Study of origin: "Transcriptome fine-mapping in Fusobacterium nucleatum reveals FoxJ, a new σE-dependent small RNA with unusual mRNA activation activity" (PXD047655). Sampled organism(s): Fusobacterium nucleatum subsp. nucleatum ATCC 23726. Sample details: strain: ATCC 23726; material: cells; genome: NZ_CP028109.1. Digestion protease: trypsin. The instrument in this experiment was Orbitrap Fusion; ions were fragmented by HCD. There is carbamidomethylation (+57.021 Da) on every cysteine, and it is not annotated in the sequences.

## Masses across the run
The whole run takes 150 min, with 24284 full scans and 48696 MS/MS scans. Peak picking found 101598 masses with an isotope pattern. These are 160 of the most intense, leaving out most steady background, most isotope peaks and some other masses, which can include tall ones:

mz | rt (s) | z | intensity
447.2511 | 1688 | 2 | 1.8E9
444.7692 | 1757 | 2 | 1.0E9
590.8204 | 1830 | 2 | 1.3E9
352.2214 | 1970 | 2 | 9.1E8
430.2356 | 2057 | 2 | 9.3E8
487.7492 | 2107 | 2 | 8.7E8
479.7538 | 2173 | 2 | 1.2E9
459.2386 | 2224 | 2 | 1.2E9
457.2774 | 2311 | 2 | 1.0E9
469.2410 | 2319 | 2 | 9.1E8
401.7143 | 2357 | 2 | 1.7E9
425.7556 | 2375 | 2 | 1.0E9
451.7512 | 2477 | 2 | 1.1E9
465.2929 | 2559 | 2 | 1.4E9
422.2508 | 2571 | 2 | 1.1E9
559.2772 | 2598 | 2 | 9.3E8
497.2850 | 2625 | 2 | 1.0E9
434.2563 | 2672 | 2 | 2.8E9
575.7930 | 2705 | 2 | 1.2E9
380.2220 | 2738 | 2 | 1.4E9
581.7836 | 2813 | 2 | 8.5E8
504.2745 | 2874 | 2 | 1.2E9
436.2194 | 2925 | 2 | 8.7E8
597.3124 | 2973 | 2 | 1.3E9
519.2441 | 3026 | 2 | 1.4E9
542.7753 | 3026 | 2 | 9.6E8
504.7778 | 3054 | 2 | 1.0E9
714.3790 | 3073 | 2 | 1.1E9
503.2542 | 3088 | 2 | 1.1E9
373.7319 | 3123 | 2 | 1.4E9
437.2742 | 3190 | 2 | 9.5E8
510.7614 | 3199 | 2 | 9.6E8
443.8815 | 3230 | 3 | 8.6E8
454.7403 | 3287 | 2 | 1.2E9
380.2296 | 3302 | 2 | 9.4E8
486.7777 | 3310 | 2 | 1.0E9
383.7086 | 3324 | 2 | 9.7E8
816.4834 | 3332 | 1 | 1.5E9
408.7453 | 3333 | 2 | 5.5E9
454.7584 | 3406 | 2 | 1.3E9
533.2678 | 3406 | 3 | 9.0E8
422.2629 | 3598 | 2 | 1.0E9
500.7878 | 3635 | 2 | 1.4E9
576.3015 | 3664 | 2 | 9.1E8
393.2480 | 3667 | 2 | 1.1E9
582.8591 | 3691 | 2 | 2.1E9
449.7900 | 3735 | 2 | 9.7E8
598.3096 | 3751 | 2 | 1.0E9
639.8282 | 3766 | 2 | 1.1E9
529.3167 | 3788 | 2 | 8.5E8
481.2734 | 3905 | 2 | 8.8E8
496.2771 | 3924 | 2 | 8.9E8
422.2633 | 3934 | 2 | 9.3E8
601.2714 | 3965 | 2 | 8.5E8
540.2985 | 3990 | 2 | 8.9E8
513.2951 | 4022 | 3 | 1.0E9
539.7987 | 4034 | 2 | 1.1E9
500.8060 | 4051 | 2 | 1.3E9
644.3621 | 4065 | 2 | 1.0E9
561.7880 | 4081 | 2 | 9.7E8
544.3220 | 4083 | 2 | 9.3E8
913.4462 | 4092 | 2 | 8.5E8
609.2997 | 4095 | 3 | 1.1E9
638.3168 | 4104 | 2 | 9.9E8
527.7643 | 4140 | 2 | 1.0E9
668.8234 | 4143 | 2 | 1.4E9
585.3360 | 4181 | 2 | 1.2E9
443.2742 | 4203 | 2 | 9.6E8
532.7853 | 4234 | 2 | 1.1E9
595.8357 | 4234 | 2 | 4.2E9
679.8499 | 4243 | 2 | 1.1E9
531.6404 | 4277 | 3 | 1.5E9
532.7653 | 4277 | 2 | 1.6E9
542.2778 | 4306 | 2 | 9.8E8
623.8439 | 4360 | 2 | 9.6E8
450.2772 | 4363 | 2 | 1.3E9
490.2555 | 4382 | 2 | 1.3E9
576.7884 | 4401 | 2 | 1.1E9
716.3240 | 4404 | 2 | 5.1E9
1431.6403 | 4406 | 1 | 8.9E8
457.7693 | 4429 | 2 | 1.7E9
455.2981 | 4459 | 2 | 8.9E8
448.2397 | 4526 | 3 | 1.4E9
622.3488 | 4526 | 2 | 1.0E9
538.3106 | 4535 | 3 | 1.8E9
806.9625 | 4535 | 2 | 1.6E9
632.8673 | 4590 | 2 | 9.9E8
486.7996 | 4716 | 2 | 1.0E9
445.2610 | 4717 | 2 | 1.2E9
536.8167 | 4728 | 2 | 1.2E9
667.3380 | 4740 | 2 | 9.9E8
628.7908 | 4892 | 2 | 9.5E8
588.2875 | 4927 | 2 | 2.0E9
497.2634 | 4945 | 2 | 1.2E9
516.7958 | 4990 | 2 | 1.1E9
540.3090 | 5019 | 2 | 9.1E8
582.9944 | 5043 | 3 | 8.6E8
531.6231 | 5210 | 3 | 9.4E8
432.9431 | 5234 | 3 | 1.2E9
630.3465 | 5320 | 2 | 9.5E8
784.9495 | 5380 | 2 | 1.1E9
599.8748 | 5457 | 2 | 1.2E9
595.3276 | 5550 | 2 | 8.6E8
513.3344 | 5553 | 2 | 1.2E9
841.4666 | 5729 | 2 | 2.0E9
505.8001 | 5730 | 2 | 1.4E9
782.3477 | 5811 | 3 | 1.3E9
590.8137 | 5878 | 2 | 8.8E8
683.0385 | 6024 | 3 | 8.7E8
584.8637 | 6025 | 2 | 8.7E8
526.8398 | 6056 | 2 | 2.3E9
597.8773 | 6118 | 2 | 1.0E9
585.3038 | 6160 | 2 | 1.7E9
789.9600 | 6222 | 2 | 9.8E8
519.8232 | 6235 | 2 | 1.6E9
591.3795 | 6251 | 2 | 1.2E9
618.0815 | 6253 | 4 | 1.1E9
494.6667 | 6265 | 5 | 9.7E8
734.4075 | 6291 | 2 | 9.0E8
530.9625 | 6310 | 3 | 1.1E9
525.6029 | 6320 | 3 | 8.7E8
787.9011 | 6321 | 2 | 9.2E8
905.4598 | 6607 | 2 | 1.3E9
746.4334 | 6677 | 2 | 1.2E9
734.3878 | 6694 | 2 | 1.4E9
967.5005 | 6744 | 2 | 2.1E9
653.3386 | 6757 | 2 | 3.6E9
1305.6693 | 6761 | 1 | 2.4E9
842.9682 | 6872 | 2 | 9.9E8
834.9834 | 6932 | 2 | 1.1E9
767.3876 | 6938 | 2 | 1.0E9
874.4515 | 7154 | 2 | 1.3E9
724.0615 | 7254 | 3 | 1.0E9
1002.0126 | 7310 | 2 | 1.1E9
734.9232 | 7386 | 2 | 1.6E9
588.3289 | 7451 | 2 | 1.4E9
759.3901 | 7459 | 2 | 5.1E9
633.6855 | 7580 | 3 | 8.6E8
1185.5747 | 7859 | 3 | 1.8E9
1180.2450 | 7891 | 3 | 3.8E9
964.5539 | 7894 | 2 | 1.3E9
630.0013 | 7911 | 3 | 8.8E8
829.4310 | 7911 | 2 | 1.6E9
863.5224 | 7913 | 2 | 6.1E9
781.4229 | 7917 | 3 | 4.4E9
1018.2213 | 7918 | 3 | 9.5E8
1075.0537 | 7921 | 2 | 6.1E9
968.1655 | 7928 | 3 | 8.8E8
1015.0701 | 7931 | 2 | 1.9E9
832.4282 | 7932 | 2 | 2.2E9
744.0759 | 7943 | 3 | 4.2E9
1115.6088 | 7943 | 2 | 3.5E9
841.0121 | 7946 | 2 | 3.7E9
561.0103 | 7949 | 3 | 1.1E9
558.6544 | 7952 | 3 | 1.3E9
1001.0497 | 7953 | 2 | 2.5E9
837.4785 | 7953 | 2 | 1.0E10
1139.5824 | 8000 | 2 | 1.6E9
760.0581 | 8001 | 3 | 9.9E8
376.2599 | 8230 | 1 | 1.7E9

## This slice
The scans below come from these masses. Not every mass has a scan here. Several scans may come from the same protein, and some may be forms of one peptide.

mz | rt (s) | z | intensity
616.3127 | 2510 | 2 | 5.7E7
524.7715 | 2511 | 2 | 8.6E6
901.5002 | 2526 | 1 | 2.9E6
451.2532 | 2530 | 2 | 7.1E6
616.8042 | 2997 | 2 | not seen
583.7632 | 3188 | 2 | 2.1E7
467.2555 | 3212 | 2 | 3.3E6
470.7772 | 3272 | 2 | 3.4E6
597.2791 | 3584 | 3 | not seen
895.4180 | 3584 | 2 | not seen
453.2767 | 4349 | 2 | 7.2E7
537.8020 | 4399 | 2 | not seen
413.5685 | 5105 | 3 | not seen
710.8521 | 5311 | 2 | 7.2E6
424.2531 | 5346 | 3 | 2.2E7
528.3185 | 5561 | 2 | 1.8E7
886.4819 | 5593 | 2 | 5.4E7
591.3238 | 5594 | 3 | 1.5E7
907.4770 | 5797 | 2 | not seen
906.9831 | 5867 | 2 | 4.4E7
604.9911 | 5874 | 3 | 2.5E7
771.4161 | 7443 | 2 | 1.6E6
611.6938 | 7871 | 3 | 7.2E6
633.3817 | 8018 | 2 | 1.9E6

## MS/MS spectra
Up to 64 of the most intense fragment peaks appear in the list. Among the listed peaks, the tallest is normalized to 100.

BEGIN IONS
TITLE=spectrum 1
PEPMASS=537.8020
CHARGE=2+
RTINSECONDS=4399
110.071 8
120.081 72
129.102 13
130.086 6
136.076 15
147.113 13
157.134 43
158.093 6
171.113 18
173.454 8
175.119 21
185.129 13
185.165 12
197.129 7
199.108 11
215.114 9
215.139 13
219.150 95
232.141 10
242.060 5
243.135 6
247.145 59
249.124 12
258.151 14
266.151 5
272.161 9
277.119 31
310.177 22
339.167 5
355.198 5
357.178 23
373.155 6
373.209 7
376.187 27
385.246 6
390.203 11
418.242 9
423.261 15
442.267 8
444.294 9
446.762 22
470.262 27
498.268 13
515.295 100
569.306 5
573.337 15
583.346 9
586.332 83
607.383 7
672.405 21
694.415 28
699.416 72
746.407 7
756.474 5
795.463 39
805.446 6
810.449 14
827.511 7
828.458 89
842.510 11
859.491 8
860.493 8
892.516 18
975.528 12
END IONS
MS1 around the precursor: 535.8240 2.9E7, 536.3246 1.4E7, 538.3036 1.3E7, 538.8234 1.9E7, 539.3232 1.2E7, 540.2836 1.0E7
Ions assigned:
* 175.119 = y1
* 232.141 = y2
* 418.242 = y4
* 515.295 = y5
* 258.151 = y5^2
* 586.332 = y6
* 699.416 = y7
* 828.458 = y8
* 975.528 = y9
* 247.145 = b2
* 376.187 = b3
* 158.093 = y1-NH3
* 215.114 = y2-NH3
* 498.268 = y5-NH3
* 569.306 = y6-NH3
* 810.449 = y8-H2O
* 219.150 = a2
* 157.134 = internal IA-CO
* 185.129 = internal IA
* 215.139 = internal EI-CO
* 243.135 = internal EI
* 249.124 = internal FE-CO
* 277.119 = internal FE
* 355.198 = internal APSV
* 390.203 = internal FEI
* 120.081 = imm(F)
Proposed sequence: VFEIAPSVGR
Probability correct: 99%
Protein: Ribonuclease J (rnj, D5RD58)

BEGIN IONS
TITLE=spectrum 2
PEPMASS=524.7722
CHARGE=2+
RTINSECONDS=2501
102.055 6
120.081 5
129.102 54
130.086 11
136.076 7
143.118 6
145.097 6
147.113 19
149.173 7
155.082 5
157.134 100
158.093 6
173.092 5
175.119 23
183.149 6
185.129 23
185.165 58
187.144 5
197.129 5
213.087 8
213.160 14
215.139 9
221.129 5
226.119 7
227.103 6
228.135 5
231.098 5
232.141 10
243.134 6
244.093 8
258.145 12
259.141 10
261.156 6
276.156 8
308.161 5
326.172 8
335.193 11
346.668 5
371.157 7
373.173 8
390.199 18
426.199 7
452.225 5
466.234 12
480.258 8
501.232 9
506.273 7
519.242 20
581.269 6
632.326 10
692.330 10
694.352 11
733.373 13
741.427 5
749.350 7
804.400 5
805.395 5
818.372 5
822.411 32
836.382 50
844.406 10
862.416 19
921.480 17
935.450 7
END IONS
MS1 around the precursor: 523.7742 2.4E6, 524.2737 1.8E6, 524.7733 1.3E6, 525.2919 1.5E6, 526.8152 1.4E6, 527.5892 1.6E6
Ions assigned:
* 147.113 = y1
* 335.193 = y3
* 466.234 = y4
* 692.330 = y6
* 346.668 = y6^2
* 749.350 = y7
* 836.382 = y8
* 935.450 = y9
* 213.160 = b2
* 129.102 = y1-H2O
* 130.086 = y1-NH3
* 818.372 = y8-H2O
* 185.165 = a2
* 371.157 = internal SGPE
* 102.055 = imm(E)
Proposed sequence: IVSGPEMSTK
Probability correct: 99%
Protein: Ribonuclease J (rnj, D5RD58)
Probably mixed in: AIETIENEK/2 at m/z 523.77, with b2 185.129, y2 276.156, y3 390.199, y4 519.242, y5 632.326, y6 733.373, y7 862.416

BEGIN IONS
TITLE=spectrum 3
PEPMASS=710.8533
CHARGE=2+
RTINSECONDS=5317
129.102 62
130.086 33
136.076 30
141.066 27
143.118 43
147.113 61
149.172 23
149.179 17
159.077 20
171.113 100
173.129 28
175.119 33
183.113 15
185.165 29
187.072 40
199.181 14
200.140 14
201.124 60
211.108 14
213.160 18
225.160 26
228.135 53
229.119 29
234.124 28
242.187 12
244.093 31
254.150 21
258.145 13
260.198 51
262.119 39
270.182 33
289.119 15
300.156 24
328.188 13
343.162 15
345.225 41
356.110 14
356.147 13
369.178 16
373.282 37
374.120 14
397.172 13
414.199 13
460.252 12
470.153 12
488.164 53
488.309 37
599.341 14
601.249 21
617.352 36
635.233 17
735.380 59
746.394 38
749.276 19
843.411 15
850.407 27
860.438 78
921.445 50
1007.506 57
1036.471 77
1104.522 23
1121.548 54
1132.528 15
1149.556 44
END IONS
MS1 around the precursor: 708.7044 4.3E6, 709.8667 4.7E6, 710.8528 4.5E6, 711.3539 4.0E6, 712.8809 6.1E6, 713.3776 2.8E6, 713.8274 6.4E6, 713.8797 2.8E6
Ions assigned:
* 147.113 = y1
* 260.198 = y2
* 373.282 = y3
* 488.309 = y4
* 617.352 = y5
* 746.394 = y6
* 860.438 = y7
* 1007.506 = y8
* 1121.548 = y9
* 187.072 = b2
* 300.156 = b3
* 414.199 = b4
* 129.102 = y1-H2O
* 130.086 = y1-NH3
* 242.187 = y2-H2O
* 599.341 = y5-H2O
* 843.411 = y7-NH3
* 1104.522 = y9-NH3
* 397.172 = b4-NH3
* 159.077 = a2
* 343.162 = internal DIN
* 356.110 = internal EED-H2O
* 374.120 = internal EED
* 488.164 = internal NEED
Proposed sequence: ADINFNEEDILK
Probability correct: 99%
Protein: TIGR00255 family protein (HMPREF0397_1846, D5RF61)
Probably mixed in: VAVLDADFQDAVR/2 at m/z 709.87, with b2 171.113, y1 175.119, b3 270.182, y3 345.225, y4 460.252, y6 735.380, y7 850.407, y8 921.445, y9 1036.471, y10 1149.556

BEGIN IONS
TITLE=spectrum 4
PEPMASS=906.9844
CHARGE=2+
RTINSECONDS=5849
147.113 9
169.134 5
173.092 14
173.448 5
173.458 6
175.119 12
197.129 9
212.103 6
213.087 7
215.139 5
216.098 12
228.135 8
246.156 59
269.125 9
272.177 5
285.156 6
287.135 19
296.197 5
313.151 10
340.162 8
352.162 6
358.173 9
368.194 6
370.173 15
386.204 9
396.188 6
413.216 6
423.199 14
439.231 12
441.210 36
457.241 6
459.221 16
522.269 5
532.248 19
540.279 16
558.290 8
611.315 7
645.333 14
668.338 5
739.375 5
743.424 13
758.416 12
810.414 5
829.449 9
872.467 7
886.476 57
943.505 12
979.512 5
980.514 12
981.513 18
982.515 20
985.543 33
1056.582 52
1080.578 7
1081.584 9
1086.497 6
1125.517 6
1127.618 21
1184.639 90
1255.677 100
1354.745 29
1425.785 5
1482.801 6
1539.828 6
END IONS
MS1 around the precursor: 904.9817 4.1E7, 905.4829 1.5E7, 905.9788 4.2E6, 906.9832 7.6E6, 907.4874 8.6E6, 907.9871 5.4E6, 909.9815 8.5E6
Ions assigned:
* 175.119 = y1
* 246.156 = y2
* 532.248 = y5
* 645.333 = y6
* 758.416 = y7
* 829.449 = y8
* 886.476 = y9
* 985.543 = y10
* 1056.582 = y11
* 1127.618 = y12
* 1184.639 = y13
* 1255.677 = y14
* 1354.745 = y15
* 1425.785 = y16
* 1482.801 = y17
* 1539.828 = y18
* 173.092 = b2
* 459.221 = b6
* 558.290 = b7
* 313.151 = b4-H2O
* 370.173 = b5-H2O
* 441.210 = b6-H2O
* 540.279 = b7-H2O
* 611.315 = b8-H2O
* 668.338 = b9-H2O
* 739.375 = b10-H2O
* 810.414 = b11-H2O
* 216.098 = internal TGG
* 228.135 = internal GAV
* 285.156 = internal LGN
* 287.135 = internal ATGG
Proposed sequence: TATGGAVAGAAVGALLGNDAR
Probability correct: 99%
Protein: YMGG-like Gly-zipper domain-containing protein (HMPREF0397_0433, D5RB48)

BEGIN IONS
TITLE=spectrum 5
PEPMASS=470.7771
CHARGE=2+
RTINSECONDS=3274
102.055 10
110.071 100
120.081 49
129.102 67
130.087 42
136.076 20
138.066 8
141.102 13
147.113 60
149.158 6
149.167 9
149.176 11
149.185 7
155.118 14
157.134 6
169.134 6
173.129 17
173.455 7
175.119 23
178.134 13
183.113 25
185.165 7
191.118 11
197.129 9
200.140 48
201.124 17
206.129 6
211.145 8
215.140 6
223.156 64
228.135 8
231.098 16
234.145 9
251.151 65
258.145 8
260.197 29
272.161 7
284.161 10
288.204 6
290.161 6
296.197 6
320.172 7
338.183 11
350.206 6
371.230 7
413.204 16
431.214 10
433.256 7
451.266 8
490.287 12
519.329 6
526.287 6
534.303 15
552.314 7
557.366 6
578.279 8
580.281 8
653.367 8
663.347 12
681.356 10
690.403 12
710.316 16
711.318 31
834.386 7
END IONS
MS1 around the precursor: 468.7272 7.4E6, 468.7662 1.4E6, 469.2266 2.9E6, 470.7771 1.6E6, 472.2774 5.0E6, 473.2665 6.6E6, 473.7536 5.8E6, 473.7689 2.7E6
Ions assigned:
* 147.113 = y1
* 260.197 = y2
* 490.287 = y4
* 690.403 = y6
* 251.151 = b2
* 338.183 = b3
* 451.266 = b4
* 552.314 = b5
* 681.356 = b6
* 129.102 = y1-H2O
* 130.087 = y1-NH3
* 371.230 = y3-H2O
* 320.172 = b3-H2O
* 433.256 = b4-H2O
* 534.303 = b5-H2O
* 663.347 = b6-H2O
* 223.156 = a2
* 173.129 = internal LS-CO
* 183.113 = internal LS-H2O
* 197.129 = internal IT-H2O
* 201.124 = internal LS
* 215.140 = internal IT
* 231.098 = internal TE
* 431.214 = internal SITE
* 102.055 = imm(E)
* 110.071 = imm(H)
Proposed sequence: HLSITEIK
Probability correct: 99%
Protein: Uncharacterized protein (HMPREF0397_1222, D5RDD7)

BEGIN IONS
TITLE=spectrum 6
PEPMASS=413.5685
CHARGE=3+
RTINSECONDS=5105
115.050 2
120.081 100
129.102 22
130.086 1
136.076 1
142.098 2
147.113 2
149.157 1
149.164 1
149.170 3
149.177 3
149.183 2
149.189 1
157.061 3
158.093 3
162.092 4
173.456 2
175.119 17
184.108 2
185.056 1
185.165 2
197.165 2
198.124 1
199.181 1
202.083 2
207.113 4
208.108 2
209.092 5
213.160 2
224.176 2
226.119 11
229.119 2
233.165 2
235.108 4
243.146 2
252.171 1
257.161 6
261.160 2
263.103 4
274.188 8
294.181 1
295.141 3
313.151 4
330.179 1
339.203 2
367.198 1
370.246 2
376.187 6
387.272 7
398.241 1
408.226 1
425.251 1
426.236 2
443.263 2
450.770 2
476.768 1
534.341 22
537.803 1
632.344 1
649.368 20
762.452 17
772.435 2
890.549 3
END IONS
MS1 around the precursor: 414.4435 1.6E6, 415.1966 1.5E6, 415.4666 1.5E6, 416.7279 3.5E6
Ions assigned:
* 175.119 = y1
* 274.188 = y2
* 387.272 = y3
* 534.341 = y4
* 649.368 = y5
* 762.452 = y6
* 890.549 = y7
* 235.108 = b2
* 158.093 = y1-NH3
* 257.161 = y2-NH3
* 370.246 = y3-NH3
* 632.344 = y5-NH3
* 537.803 = y9-NH3^2
* 207.113 = a2
* 185.165 = internal LV-CO
* 202.083 = internal SN
* 213.160 = internal LV
* 229.119 = internal LD
* 233.165 = internal FL-CO
* 243.146 = internal NK
* 261.160 = internal FL
* 263.103 = internal DF
* 330.179 = internal SNK
* 376.187 = internal LDF
* 443.263 = internal SNKL
* 120.081 = imm(F)
Proposed sequence: FSNKLDFLVR
Probability correct: 99%
Protein: TIGR00255 family protein (HMPREF0397_1846, D5RF61)

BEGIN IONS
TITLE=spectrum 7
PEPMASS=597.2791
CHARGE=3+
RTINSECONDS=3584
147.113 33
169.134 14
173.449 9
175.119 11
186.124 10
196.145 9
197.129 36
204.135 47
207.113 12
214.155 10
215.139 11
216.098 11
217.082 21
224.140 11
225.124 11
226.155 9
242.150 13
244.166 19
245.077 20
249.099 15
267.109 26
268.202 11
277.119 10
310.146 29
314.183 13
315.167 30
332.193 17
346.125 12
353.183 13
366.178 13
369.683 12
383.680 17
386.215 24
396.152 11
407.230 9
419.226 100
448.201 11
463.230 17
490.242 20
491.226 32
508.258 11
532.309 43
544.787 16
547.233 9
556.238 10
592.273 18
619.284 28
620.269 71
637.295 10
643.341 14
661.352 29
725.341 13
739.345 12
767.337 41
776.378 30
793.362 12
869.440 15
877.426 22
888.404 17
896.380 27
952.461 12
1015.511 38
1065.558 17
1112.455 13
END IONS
Ions assigned:
* 147.113 = y1
* 204.135 = y2
* 332.193 = y3
* 419.226 = y4
* 532.309 = y5
* 661.352 = y6
* 776.378 = y7
* 877.426 = y8
* 242.150 = b2
* 637.295 = b5
* 186.124 = y2-H2O
* 314.183 = y3-H2O
* 315.167 = y3-NH3
* 643.341 = y6-H2O
* 224.140 = b2-H2O
* 225.124 = b2-NH3
* 353.183 = b3-H2O
* 490.242 = b4-H2O
* 491.226 = b4-NH3
* 619.284 = b5-H2O
* 620.269 = b5-NH3
* 310.146 = b5-H2O^2
* 767.337 = b6-NH3
* 383.680 = b6-H2O^2
* 896.380 = b7-NH3
* 448.201 = b7-H2O^2
* 1112.455 = b9-NH3
* 556.238 = b9-H2O^2
* 214.155 = a2
* 216.098 = internal SQ
* 217.082 = internal TD
* 245.077 = internal DE
* 249.099 = internal EH-H2O
* 267.109 = internal EH
* 277.119 = internal EF
* 346.125 = internal ETD
* 396.152 = internal EHE
Proposed sequence: QLEHEFETDEISQGK
Probability correct: 99%
Protein: TIGR00255 family protein (HMPREF0397_1846, D5RF61)

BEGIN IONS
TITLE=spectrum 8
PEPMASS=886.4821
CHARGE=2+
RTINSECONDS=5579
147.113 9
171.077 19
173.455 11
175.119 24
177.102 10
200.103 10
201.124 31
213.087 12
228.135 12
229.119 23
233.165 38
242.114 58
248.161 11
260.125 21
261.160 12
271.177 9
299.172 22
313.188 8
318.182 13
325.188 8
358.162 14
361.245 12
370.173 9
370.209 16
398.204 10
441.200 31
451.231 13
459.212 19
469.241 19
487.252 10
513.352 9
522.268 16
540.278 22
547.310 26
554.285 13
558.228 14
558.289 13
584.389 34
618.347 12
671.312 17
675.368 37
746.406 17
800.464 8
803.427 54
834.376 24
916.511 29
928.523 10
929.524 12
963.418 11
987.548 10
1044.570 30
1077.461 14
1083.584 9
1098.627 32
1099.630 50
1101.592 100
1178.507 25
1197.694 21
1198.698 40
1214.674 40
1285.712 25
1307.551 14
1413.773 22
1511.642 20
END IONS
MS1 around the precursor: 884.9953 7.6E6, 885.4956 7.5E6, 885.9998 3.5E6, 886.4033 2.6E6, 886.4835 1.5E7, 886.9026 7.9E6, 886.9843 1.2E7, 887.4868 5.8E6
Ions assigned:
* 147.113 = y1
* 248.161 = y2
* 361.245 = y3
* 547.310 = y5
* 618.347 = y6
* 675.368 = y7
* 746.406 = y8
* 803.427 = y9
* 916.511 = y10
* 987.548 = y11
* 1044.570 = y12
* 1101.592 = y13
* 1214.674 = y14
* 1285.712 = y15
* 1413.773 = y17
* 260.125 = b3
* 487.252 = b6
* 558.289 = b7
* 1083.584 = y13-H2O
* 171.077 = b2-H2O
* 242.114 = b3-H2O
* 398.204 = b5-H2O
* 469.241 = b6-H2O
* 540.278 = b7-H2O
* 200.103 = internal GAA
* 228.135 = internal AVG
* 299.172 = internal AVGA
* 313.188 = internal GAAI
Proposed sequence: STAVGAAIGGALGAGAGELTK
Probability correct: 99%
Protein: YMGG-like Gly-zipper domain-containing protein (HMPREF0397_0433, D5RB48)

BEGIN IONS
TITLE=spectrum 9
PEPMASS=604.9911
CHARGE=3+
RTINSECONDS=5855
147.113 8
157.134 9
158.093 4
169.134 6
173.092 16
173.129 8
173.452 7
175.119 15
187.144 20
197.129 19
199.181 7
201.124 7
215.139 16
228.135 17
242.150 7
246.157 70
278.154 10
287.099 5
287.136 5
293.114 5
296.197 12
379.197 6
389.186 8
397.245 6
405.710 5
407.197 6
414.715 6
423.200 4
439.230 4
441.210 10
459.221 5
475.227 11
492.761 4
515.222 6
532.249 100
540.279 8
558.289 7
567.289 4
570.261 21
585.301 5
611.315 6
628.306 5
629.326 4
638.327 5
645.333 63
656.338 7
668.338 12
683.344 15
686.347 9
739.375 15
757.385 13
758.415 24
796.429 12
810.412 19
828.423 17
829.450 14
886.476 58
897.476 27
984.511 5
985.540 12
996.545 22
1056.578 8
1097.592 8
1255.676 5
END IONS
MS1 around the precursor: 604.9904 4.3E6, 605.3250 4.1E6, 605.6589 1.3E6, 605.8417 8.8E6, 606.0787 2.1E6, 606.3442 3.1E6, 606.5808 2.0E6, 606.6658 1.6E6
Same neutral mass as scan 4, at another charge and at about the same time. Recurring here: that scan's y5, y6, y7, y8, y9, y10, y11 and y14.
Ions assigned:
* 175.119 = y1
* 246.157 = y2
* 475.227 = y4
* 532.249 = y5
* 645.333 = y6
* 758.415 = y7
* 829.450 = y8
* 886.476 = y9
* 985.540 = y10
* 1056.578 = y11
* 1255.676 = y14
* 173.092 = b2
* 459.221 = b6
* 558.289 = b7
* 629.326 = b8
* 686.347 = b9
* 757.385 = b10
* 828.423 = b11
* 984.511 = b13
* 158.093 = y1-NH3
* 515.222 = y5-NH3
* 628.306 = y6-NH3
* 441.210 = b6-H2O
* 540.279 = b7-H2O
* 611.315 = b8-H2O
* 668.338 = b9-H2O
* 739.375 = b10-H2O
* 810.412 = b11-H2O
* 228.135 = internal GAV
* 242.150 = internal AVA
* 287.099 = internal GND
* 287.136 = internal ATGG
Proposed sequence: TATGGAVAGAAVGALLGNDAR
Probability correct: 99%
Protein: YMGG-like Gly-zipper domain-containing protein (HMPREF0397_0433, D5RB48)

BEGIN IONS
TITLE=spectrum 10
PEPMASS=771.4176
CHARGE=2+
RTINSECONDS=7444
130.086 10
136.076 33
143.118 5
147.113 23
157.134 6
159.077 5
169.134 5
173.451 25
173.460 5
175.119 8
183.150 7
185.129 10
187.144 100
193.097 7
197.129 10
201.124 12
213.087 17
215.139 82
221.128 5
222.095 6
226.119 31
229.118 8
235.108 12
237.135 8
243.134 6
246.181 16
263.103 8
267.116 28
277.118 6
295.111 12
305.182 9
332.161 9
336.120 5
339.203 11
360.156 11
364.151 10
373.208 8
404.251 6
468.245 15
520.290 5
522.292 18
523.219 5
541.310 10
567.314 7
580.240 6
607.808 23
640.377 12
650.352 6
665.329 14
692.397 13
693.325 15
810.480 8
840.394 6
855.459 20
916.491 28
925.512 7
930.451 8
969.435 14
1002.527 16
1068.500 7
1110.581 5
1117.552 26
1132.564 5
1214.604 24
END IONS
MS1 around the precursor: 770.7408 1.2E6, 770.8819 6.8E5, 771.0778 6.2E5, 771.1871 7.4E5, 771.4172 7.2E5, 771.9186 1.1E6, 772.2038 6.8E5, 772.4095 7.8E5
Ions assigned:
* 147.113 = y1
* 246.181 = y2
* 522.292 = y4
* 692.397 = y6
* 855.459 = y7
* 1002.527 = y8
* 1117.552 = y9
* 1214.604 = y10
* 607.808 = y10^2
* 215.139 = b2
* 130.086 = y1-NH3
* 197.129 = b2-H2O
* 187.144 = a2
* 201.124 = internal EV-CO
* 213.087 = internal PD
* 229.118 = internal EV
* 235.108 = internal DF-CO
* 263.103 = internal DF
* 277.118 = internal FE
* 360.156 = internal PDF
* 523.219 = internal PDFY
* 580.240 = internal PDFYG
* 693.325 = internal PDFYGI
* 136.076 = imm(Y)
Proposed sequence: TLLPDFYGIFEVK
Probability correct: 99%
Protein: Uncharacterized protein (HMPREF0397_1121, D5RD36) (or a close relative)

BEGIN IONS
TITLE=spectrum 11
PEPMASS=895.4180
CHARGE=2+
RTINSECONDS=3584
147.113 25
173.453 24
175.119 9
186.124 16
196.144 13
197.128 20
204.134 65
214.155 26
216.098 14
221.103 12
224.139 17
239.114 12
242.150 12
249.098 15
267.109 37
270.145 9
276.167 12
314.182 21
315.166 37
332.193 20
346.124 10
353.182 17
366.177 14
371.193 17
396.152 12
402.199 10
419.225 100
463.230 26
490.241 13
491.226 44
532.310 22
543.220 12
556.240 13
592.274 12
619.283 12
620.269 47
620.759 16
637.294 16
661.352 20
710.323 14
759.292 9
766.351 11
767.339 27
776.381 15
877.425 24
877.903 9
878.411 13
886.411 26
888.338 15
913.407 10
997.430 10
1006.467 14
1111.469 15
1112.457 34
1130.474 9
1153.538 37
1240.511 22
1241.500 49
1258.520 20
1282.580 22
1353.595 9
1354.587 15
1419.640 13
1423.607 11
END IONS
Same neutral mass as scan 7, at another charge and at about the same time. The peaks in common include scan 7's y1, y2, y3, y4, y5, y6, y7 and y8.
Ions assigned:
* 147.113 = y1
* 204.134 = y2
* 332.193 = y3
* 419.225 = y4
* 532.310 = y5
* 661.352 = y6
* 776.381 = y7
* 877.425 = y8
* 1006.467 = y9
* 1153.538 = y10
* 1282.580 = y11
* 1419.640 = y12
* 710.323 = y12^2
* 242.150 = b2
* 371.193 = b3
* 637.294 = b5
* 913.407 = b7
* 1258.520 = b10
* 186.124 = y2-H2O
* 314.182 = y3-H2O
* 315.166 = y3-NH3
* 402.199 = y4-NH3
* 224.139 = b2-H2O
* 353.182 = b3-H2O
* 490.241 = b4-H2O
* 491.226 = b4-NH3
* 619.283 = b5-H2O
* 620.269 = b5-NH3
* 766.351 = b6-H2O
* 767.339 = b6-NH3
* 997.430 = b8-NH3
* 1111.469 = b9-H2O
* 1112.457 = b9-NH3
* 556.240 = b9-H2O^2
* 1240.511 = b10-H2O
* 1241.500 = b10-NH3
* 620.759 = b10-H2O^2
* 1353.595 = b11-H2O
* 1354.587 = b11-NH3
* 214.155 = a2
* 886.411 = parent-H2O^2
* 216.098 = internal SQ
* 239.114 = internal EH-CO
* 249.098 = internal EH-H2O
* 267.109 = internal EH
* 346.124 = internal ETD
* 396.152 = internal EHE
* 543.220 = internal EHEF
Proposed sequence: QLEHEFETDEISQGK
Probability correct: 99%
Protein: TIGR00255 family protein (HMPREF0397_1846, D5RF61)

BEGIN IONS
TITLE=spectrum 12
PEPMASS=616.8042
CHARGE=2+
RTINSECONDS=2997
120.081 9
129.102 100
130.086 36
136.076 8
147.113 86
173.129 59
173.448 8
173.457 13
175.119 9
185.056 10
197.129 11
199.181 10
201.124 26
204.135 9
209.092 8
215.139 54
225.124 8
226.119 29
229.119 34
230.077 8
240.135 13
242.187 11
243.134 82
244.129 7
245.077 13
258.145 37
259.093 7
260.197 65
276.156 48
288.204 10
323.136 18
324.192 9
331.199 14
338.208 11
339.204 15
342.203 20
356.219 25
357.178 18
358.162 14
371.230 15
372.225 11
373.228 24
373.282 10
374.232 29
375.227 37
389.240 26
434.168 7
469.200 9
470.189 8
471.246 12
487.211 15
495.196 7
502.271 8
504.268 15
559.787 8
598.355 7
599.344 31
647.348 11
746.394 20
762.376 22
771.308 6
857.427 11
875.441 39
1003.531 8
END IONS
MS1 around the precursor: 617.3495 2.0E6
Ions assigned:
* 147.113 = y1
* 260.197 = y2
* 389.240 = y3
* 504.268 = y4
* 746.394 = y6
* 875.441 = y7
* 1003.531 = y8
* 502.271 = y8^2
* 559.787 = y9^2
* 230.077 = b2
* 487.211 = b4
* 129.102 = y1-H2O
* 130.086 = y1-NH3
* 242.187 = y2-H2O
* 371.230 = y3-H2O
* 599.344 = y5-H2O
* 857.427 = y7-H2O
* 470.189 = b4-NH3
* 358.162 = internal EID
* 471.246 = internal IDEL
Proposed sequence: NN[+0.9840]KEEIDELK
Probability correct: 90%
Could also be: N[+0.9840]NKEEIDELK [5%]
Too few site-determining ions to place the modification firmly.
Protein: Uncharacterized protein (HMPREF0397_1121, D5RD36)

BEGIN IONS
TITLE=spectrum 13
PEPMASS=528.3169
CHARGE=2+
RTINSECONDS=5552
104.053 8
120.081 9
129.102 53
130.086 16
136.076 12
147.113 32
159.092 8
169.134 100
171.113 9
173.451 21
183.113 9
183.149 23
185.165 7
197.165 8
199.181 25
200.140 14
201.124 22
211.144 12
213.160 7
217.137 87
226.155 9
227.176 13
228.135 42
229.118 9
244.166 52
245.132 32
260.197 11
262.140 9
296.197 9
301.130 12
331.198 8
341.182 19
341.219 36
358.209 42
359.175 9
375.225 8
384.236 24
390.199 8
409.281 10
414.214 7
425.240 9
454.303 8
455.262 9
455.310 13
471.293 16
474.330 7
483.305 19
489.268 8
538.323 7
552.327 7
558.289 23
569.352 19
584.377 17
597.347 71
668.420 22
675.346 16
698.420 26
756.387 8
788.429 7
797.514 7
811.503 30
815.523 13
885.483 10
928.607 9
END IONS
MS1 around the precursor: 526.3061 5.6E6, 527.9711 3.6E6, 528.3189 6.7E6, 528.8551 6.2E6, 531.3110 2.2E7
Ions assigned:
* 147.113 = y1
* 244.166 = y2
* 471.293 = y4
* 584.377 = y5
* 811.503 = y7
* 245.132 = b2
* 129.102 = y1-H2O
* 130.086 = y1-NH3
* 226.155 = y2-H2O
* 341.182 = y3-NH3
* 217.137 = a2
* 341.219 = internal LNL
* 359.175 = internal MLN
* 454.303 = internal LNLI
* 455.262 = internal NLIN
* 104.053 = imm(M)
Proposed sequence: LMLNLINPK
Probability correct: 99%
Protein: Ribonuclease J (rnj, D5RD58)
Probably mixed in: RGVAVNVPIWNLDK/3 at m/z 527.64, with y2 262.140, y3 375.225, b4 384.236, b5 483.305, y4 489.268, b6 597.347, y5 675.346, y6 788.429, y7 885.483

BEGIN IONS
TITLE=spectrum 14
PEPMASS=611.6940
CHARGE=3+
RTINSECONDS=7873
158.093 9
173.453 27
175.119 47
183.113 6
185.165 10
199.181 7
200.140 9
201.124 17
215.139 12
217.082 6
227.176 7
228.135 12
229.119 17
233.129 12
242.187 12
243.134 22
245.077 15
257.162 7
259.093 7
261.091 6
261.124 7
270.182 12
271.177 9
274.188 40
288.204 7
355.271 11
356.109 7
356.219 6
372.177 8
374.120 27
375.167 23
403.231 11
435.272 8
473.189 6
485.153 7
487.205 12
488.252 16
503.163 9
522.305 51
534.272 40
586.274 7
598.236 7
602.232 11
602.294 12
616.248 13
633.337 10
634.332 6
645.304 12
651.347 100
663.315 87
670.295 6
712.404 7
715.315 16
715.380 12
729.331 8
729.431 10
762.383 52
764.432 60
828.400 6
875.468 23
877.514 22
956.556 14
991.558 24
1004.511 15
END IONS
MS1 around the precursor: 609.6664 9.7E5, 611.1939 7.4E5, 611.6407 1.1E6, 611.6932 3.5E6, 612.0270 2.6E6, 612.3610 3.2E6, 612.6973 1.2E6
Ions assigned:
* 175.119 = y1
* 288.204 = y2
* 435.272 = y3
* 522.305 = y4
* 651.347 = y5
* 764.432 = y6
* 877.514 = y7
* 991.558 = y8
* 242.187 = b2
* 355.271 = b3
* 729.431 = b6
* 956.556 = b8
* 158.093 = y1-NH3
* 271.177 = y2-NH3
* 633.337 = y5-H2O
* 712.404 = b6-NH3
* 356.219 = internal LLE
* 375.167 = internal PYN
* 488.252 = internal LPYN
* 602.294 = internal PYNLN
* 715.380 = internal PYNLNL
Proposed sequence: IKLPYNLNLLESFIR
Probability correct: 99%
Protein: TIGR00255 family protein (HMPREF0397_1846, D5RF61)

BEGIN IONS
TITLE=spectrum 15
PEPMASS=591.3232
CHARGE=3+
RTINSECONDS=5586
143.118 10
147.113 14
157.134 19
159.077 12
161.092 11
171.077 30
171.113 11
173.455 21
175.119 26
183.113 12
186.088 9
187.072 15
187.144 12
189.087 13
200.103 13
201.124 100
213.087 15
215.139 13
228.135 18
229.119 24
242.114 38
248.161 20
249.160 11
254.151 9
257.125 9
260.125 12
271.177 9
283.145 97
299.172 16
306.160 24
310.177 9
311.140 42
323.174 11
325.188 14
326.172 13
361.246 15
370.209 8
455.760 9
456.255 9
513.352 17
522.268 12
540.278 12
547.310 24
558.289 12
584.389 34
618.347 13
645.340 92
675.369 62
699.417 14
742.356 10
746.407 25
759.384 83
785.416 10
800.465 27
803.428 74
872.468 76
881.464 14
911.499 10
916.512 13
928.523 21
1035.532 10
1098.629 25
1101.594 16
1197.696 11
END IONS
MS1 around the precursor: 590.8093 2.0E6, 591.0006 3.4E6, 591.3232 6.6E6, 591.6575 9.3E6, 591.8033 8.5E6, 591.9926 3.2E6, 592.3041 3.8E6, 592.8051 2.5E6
The same neutral mass as scan 8, at another charge and at about the same time. The peaks in common include that scan's y3, y5, y6, y7, y8, y9, y10 and y13.
Ions assigned:
* 147.113 = y1
* 248.161 = y2
* 361.246 = y3
* 547.310 = y5
* 618.347 = y6
* 675.369 = y7
* 746.407 = y8
* 803.428 = y9
* 916.512 = y10
* 1101.594 = y13
* 189.087 = b2
* 260.125 = b3
* 558.289 = b7
* 785.416 = b10
* 171.077 = b2-H2O
* 242.114 = b3-H2O
* 540.278 = b7-H2O
* 161.092 = a2
* 186.088 = internal GGA
* 200.103 = internal GAA
* 228.135 = internal AVG
* 257.125 = internal GAGA
* 299.172 = internal AVGA
Proposed sequence: STAVGAAIGGALGAGAGELTK
Probability correct: 99%
Protein: YMGG-like Gly-zipper domain-containing protein (HMPREF0397_0433, D5RB48)
Probably mixed in: FYINPIEMR/2 at m/z 591.81, with y1 175.119, y2 306.160, b2 311.140, y5 645.340, y6 759.384, y7 872.468, y8 1035.532

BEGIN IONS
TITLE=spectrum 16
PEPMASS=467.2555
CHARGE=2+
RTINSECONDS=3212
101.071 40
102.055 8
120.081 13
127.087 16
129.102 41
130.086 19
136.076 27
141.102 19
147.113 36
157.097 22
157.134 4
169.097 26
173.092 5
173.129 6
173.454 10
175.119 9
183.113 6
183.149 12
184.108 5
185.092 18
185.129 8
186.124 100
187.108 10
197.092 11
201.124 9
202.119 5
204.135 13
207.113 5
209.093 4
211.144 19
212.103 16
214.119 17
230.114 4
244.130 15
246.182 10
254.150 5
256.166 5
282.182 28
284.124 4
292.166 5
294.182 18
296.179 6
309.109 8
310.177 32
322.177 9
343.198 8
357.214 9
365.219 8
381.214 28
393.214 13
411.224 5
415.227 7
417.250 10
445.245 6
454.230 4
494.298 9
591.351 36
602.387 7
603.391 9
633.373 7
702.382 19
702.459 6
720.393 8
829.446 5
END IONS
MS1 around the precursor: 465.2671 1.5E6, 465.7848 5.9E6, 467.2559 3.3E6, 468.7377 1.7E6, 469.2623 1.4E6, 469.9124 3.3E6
Ions assigned:
* 147.113 = y1
* 310.177 = y2
* 381.214 = y3
* 494.298 = y4
* 591.351 = y5
* 296.179 = y5^2
* 720.393 = y6
* 214.119 = b2
* 129.102 = y1-H2O
* 130.086 = y1-NH3
* 292.166 = y2-H2O
* 702.382 = y6-H2O
* 197.092 = b2-NH3
* 186.124 = a2
* 282.182 = internal PLA
* 411.224 = internal EPLA
* 445.245 = internal PLAY
* 102.055 = imm(E)
* 136.076 = imm(Y)
Proposed sequence: NVEPLAYK
Probability correct: 99%
Protein: Recombination factor protein RarA (HMPREF0397_0137, D5RAA2)

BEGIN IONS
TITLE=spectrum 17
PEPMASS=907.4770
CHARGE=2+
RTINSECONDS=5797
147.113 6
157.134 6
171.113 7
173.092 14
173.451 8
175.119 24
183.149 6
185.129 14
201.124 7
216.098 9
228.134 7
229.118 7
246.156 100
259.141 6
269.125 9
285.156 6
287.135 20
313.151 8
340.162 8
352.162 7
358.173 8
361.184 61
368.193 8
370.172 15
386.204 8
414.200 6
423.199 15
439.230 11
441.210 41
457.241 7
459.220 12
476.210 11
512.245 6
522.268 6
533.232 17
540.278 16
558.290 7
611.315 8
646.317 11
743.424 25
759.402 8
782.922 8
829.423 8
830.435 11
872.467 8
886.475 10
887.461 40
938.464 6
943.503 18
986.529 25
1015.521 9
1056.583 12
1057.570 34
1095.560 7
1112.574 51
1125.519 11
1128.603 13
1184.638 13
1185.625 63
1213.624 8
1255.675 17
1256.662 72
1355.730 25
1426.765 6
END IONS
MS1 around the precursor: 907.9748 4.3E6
Relative to scan 4, this peptide measures about 0.99 Da heavier. Recurring here: scan 4's b2, b6, b7, y1 and y2. Shifted by that mass: that scan's y5 to 533.232, y6 to 646.317, y7 to 759.402, y8 to 830.435, y9 to 887.461.
Ions assigned:
* 175.119 = y1
* 246.156 = y2
* 361.184 = y3
* 476.210 = y4
* 533.232 = y5
* 646.317 = y6
* 759.402 = y7
* 830.435 = y8
* 887.461 = y9
* 986.529 = y10
* 1057.570 = y11
* 1128.603 = y12
* 1185.625 = y13
* 1256.662 = y14
* 1355.730 = y15
* 1426.765 = y16
* 173.092 = b2
* 459.220 = b6
* 558.290 = b7
* 313.151 = b4-H2O
* 370.172 = b5-H2O
* 441.210 = b6-H2O
* 540.278 = b7-H2O
* 611.315 = b8-H2O
* 157.134 = internal AL-CO
* 171.113 = internal AV
* 185.129 = internal AL
* 216.098 = internal TGG
* 228.134 = internal GAV
* 285.156 = internal GGAV
* 287.135 = internal ATGG
Proposed sequence: TATGGAVAGAAVGALLGN[+0.9840]DAR
Probability correct: 99%
Protein: YMGG-like Gly-zipper domain-containing protein (HMPREF0397_0433, D5RB48)

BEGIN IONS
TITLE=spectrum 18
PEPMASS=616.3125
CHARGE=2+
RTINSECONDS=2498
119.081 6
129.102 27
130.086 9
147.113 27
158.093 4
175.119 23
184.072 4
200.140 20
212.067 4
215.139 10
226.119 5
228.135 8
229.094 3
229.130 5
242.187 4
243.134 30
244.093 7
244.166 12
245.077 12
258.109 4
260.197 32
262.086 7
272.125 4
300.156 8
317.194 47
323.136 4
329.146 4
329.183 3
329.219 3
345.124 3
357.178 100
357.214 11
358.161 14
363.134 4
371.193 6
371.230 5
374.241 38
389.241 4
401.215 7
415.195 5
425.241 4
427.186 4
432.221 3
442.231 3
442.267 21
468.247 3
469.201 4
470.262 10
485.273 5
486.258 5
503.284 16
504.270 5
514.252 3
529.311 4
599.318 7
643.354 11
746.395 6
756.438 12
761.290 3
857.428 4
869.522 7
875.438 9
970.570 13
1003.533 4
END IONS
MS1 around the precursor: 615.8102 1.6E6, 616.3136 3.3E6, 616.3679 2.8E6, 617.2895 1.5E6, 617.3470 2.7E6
Relative to scan 12, this peptide measures about 0.98 Da lighter. Shared peaks include that scan's y1, y2, y3, y4, y6, y7 and y8. Moved by the same mass: that scan's b2 to 229.094.
Ions assigned:
* 147.113 = y1
* 260.197 = y2
* 389.241 = y3
* 504.270 = y4
* 746.395 = y6
* 875.438 = y7
* 1003.533 = y8
* 229.094 = b2
* 129.102 = y1-H2O
* 130.086 = y1-NH3
* 242.187 = y2-H2O
* 371.230 = y3-H2O
* 486.258 = y4-H2O
* 857.428 = y7-H2O
* 212.067 = b2-NH3
* 469.201 = b4-NH3
Proposed sequence: NNKEEIDELK
Probability correct: 99%
Protein: Uncharacterized protein (HMPREF0397_1121, D5RD36)
Probably mixed in: TCTLLNKPER/2 at m/z 616.33, with y1 175.119, b2 262.086, b3 363.134, y3 401.215, y4 529.311, y5 643.354, y6 756.438, y7 869.522, y8 970.570

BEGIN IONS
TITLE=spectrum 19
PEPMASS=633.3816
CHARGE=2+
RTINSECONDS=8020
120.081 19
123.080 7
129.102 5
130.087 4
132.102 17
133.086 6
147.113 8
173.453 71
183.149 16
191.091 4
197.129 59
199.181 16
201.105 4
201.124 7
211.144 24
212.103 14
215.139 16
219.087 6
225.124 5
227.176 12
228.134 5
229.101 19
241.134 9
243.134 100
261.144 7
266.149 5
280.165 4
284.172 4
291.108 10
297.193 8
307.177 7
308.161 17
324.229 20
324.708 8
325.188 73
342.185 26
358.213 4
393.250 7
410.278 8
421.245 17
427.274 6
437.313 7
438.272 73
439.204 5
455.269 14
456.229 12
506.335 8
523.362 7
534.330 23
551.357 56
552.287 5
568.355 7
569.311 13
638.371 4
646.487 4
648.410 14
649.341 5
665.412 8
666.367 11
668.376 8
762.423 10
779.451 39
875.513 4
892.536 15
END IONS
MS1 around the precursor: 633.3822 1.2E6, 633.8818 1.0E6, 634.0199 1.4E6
Ions assigned:
* 132.102 = y1
* 261.144 = y2
* 212.103 = b2
* 325.188 = b3
* 438.272 = b4
* 551.357 = b5
* 648.410 = b6
* 779.451 = b7
* 892.536 = b8
* 243.134 = y2-H2O
* 307.177 = b3-H2O
* 308.161 = b3-NH3
* 421.245 = b4-NH3
* 534.330 = b5-NH3
* 762.423 = b7-NH3
* 875.513 = b8-NH3
* 297.193 = a3
* 410.278 = a4
* 523.362 = a5
* 183.149 = internal PI-CO
* 199.181 = internal II-CO
* 201.105 = internal PM-CO
* 211.144 = internal PI
* 227.176 = internal II
* 229.101 = internal PM
* 324.229 = internal PII
* 342.185 = internal LPM
* 437.313 = internal PIIL
* 455.269 = internal ILPM
Proposed sequence: NPIILPMLLEI
Probability correct: 99%
Protein: Ribonuclease J (rnj, D5RD58)

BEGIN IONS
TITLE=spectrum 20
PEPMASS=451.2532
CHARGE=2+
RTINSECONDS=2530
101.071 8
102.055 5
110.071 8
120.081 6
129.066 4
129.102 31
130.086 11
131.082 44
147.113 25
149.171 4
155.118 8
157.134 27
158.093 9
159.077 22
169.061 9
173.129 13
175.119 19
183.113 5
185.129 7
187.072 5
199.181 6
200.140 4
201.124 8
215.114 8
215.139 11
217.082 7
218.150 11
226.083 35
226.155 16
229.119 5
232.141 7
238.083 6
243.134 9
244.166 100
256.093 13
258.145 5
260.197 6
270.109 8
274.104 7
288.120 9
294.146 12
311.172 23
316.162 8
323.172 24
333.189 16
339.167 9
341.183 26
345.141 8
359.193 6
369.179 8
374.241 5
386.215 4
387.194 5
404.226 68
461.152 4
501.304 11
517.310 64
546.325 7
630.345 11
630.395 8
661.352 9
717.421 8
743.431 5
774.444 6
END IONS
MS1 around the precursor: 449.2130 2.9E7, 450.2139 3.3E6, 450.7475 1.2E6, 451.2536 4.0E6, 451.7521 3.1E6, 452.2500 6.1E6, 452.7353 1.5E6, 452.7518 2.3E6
Ions assigned:
* 147.113 = y1
* 244.166 = y2
* 501.304 = y5
* 630.345 = y6
* 743.431 = y7
* 159.077 = b2
* 129.102 = y1-H2O
* 130.086 = y1-NH3
* 226.155 = y2-H2O
* 131.082 = a2
* 258.145 = internal TGV
* 270.109 = internal ETG-H2O
* 288.120 = internal ETG
* 102.055 = imm(E)
Proposed sequence: SAIETGVPK
Probability correct: 99%
Protein: Ribonuclease J (rnj, D5RD58)

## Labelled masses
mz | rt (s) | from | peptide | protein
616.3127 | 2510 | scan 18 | NNKEEIDELK | Uncharacterized protein (D5RD36)
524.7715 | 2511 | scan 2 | IVSGPEMSTK | rnj
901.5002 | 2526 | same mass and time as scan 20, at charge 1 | SAIETGVPK | rnj
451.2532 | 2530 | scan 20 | SAIETGVPK | rnj
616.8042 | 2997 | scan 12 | NN[+0.9840]KEEIDELK (site uncertain) | Uncharacterized protein (D5RD36)
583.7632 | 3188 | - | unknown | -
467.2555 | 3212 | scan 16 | NVEPLAYK | Recombination factor protein RarA (D5RAA2)
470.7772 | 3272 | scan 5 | HLSITEIK | Uncharacterized protein (D5RDD7)
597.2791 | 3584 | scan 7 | QLEHEFETDEISQGK | TIGR00255 family protein (D5RF61)
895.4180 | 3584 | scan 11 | QLEHEFETDEISQGK | TIGR00255 family protein (D5RF61)
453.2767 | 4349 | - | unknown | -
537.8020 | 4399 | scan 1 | VFEIAPSVGR | rnj
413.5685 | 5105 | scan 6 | FSNKLDFLVR | TIGR00255 family protein (D5RF61)
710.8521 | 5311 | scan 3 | ADINFNEEDILK | TIGR00255 family protein (D5RF61)
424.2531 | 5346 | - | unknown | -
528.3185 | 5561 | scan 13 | LMLNLINPK | rnj
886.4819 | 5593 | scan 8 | STAVGAAIGGALGAGAGELTK | YMGG-like Gly-zipper domain-containing protein (D5RB48)
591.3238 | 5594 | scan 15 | STAVGAAIGGALGAGAGELTK | YMGG-like Gly-zipper domain-containing protein (D5RB48)
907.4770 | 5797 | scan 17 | TATGGAVAGAAVGALLGN[+0.9840]DAR | YMGG-like Gly-zipper domain-containing protein (D5RB48)
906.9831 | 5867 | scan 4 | TATGGAVAGAAVGALLGNDAR | YMGG-like Gly-zipper domain-containing protein (D5RB48)
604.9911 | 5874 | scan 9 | TATGGAVAGAAVGALLGNDAR | YMGG-like Gly-zipper domain-containing protein (D5RB48)
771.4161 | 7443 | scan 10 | TLLPDFYGIFEVK | Uncharacterized protein (D5RD36) (or a close relative)
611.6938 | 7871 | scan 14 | IKLPYNLNLLESFIR | TIGR00255 family protein (D5RF61)
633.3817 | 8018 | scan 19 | NPIILPMLLEI | rnj

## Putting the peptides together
- Scans 1, 2, 13, 19 and 20: 5 peptides of Ribonuclease J (rnj, D5RD58). These scans cover residues 315-324, 429-437, 455-463, 533-542 and 598-608 of its 608 residues.
- Scans 3, 6, 7, 11 and 14: 4 peptides of TIGR00255 family protein (HMPREF0397_1846, D5RF61). These scans cover residues 35-49, 102-111, 196-207 and 231-245 of its 292 residues.
- Scans 4, 8, 9, 15 and 17: 2 peptides of YMGG-like Gly-zipper domain-containing protein (HMPREF0397_0433, D5RB48). These scans cover residues 24-65 of its 67 residues.
- Scans 10, 12 and 18: 2 peptides of Uncharacterized protein (HMPREF0397_1121, D5RD36). These scans cover residues 5-17 and 33-42 of its 165 residues. 1 of the peptides could also come from a close relative.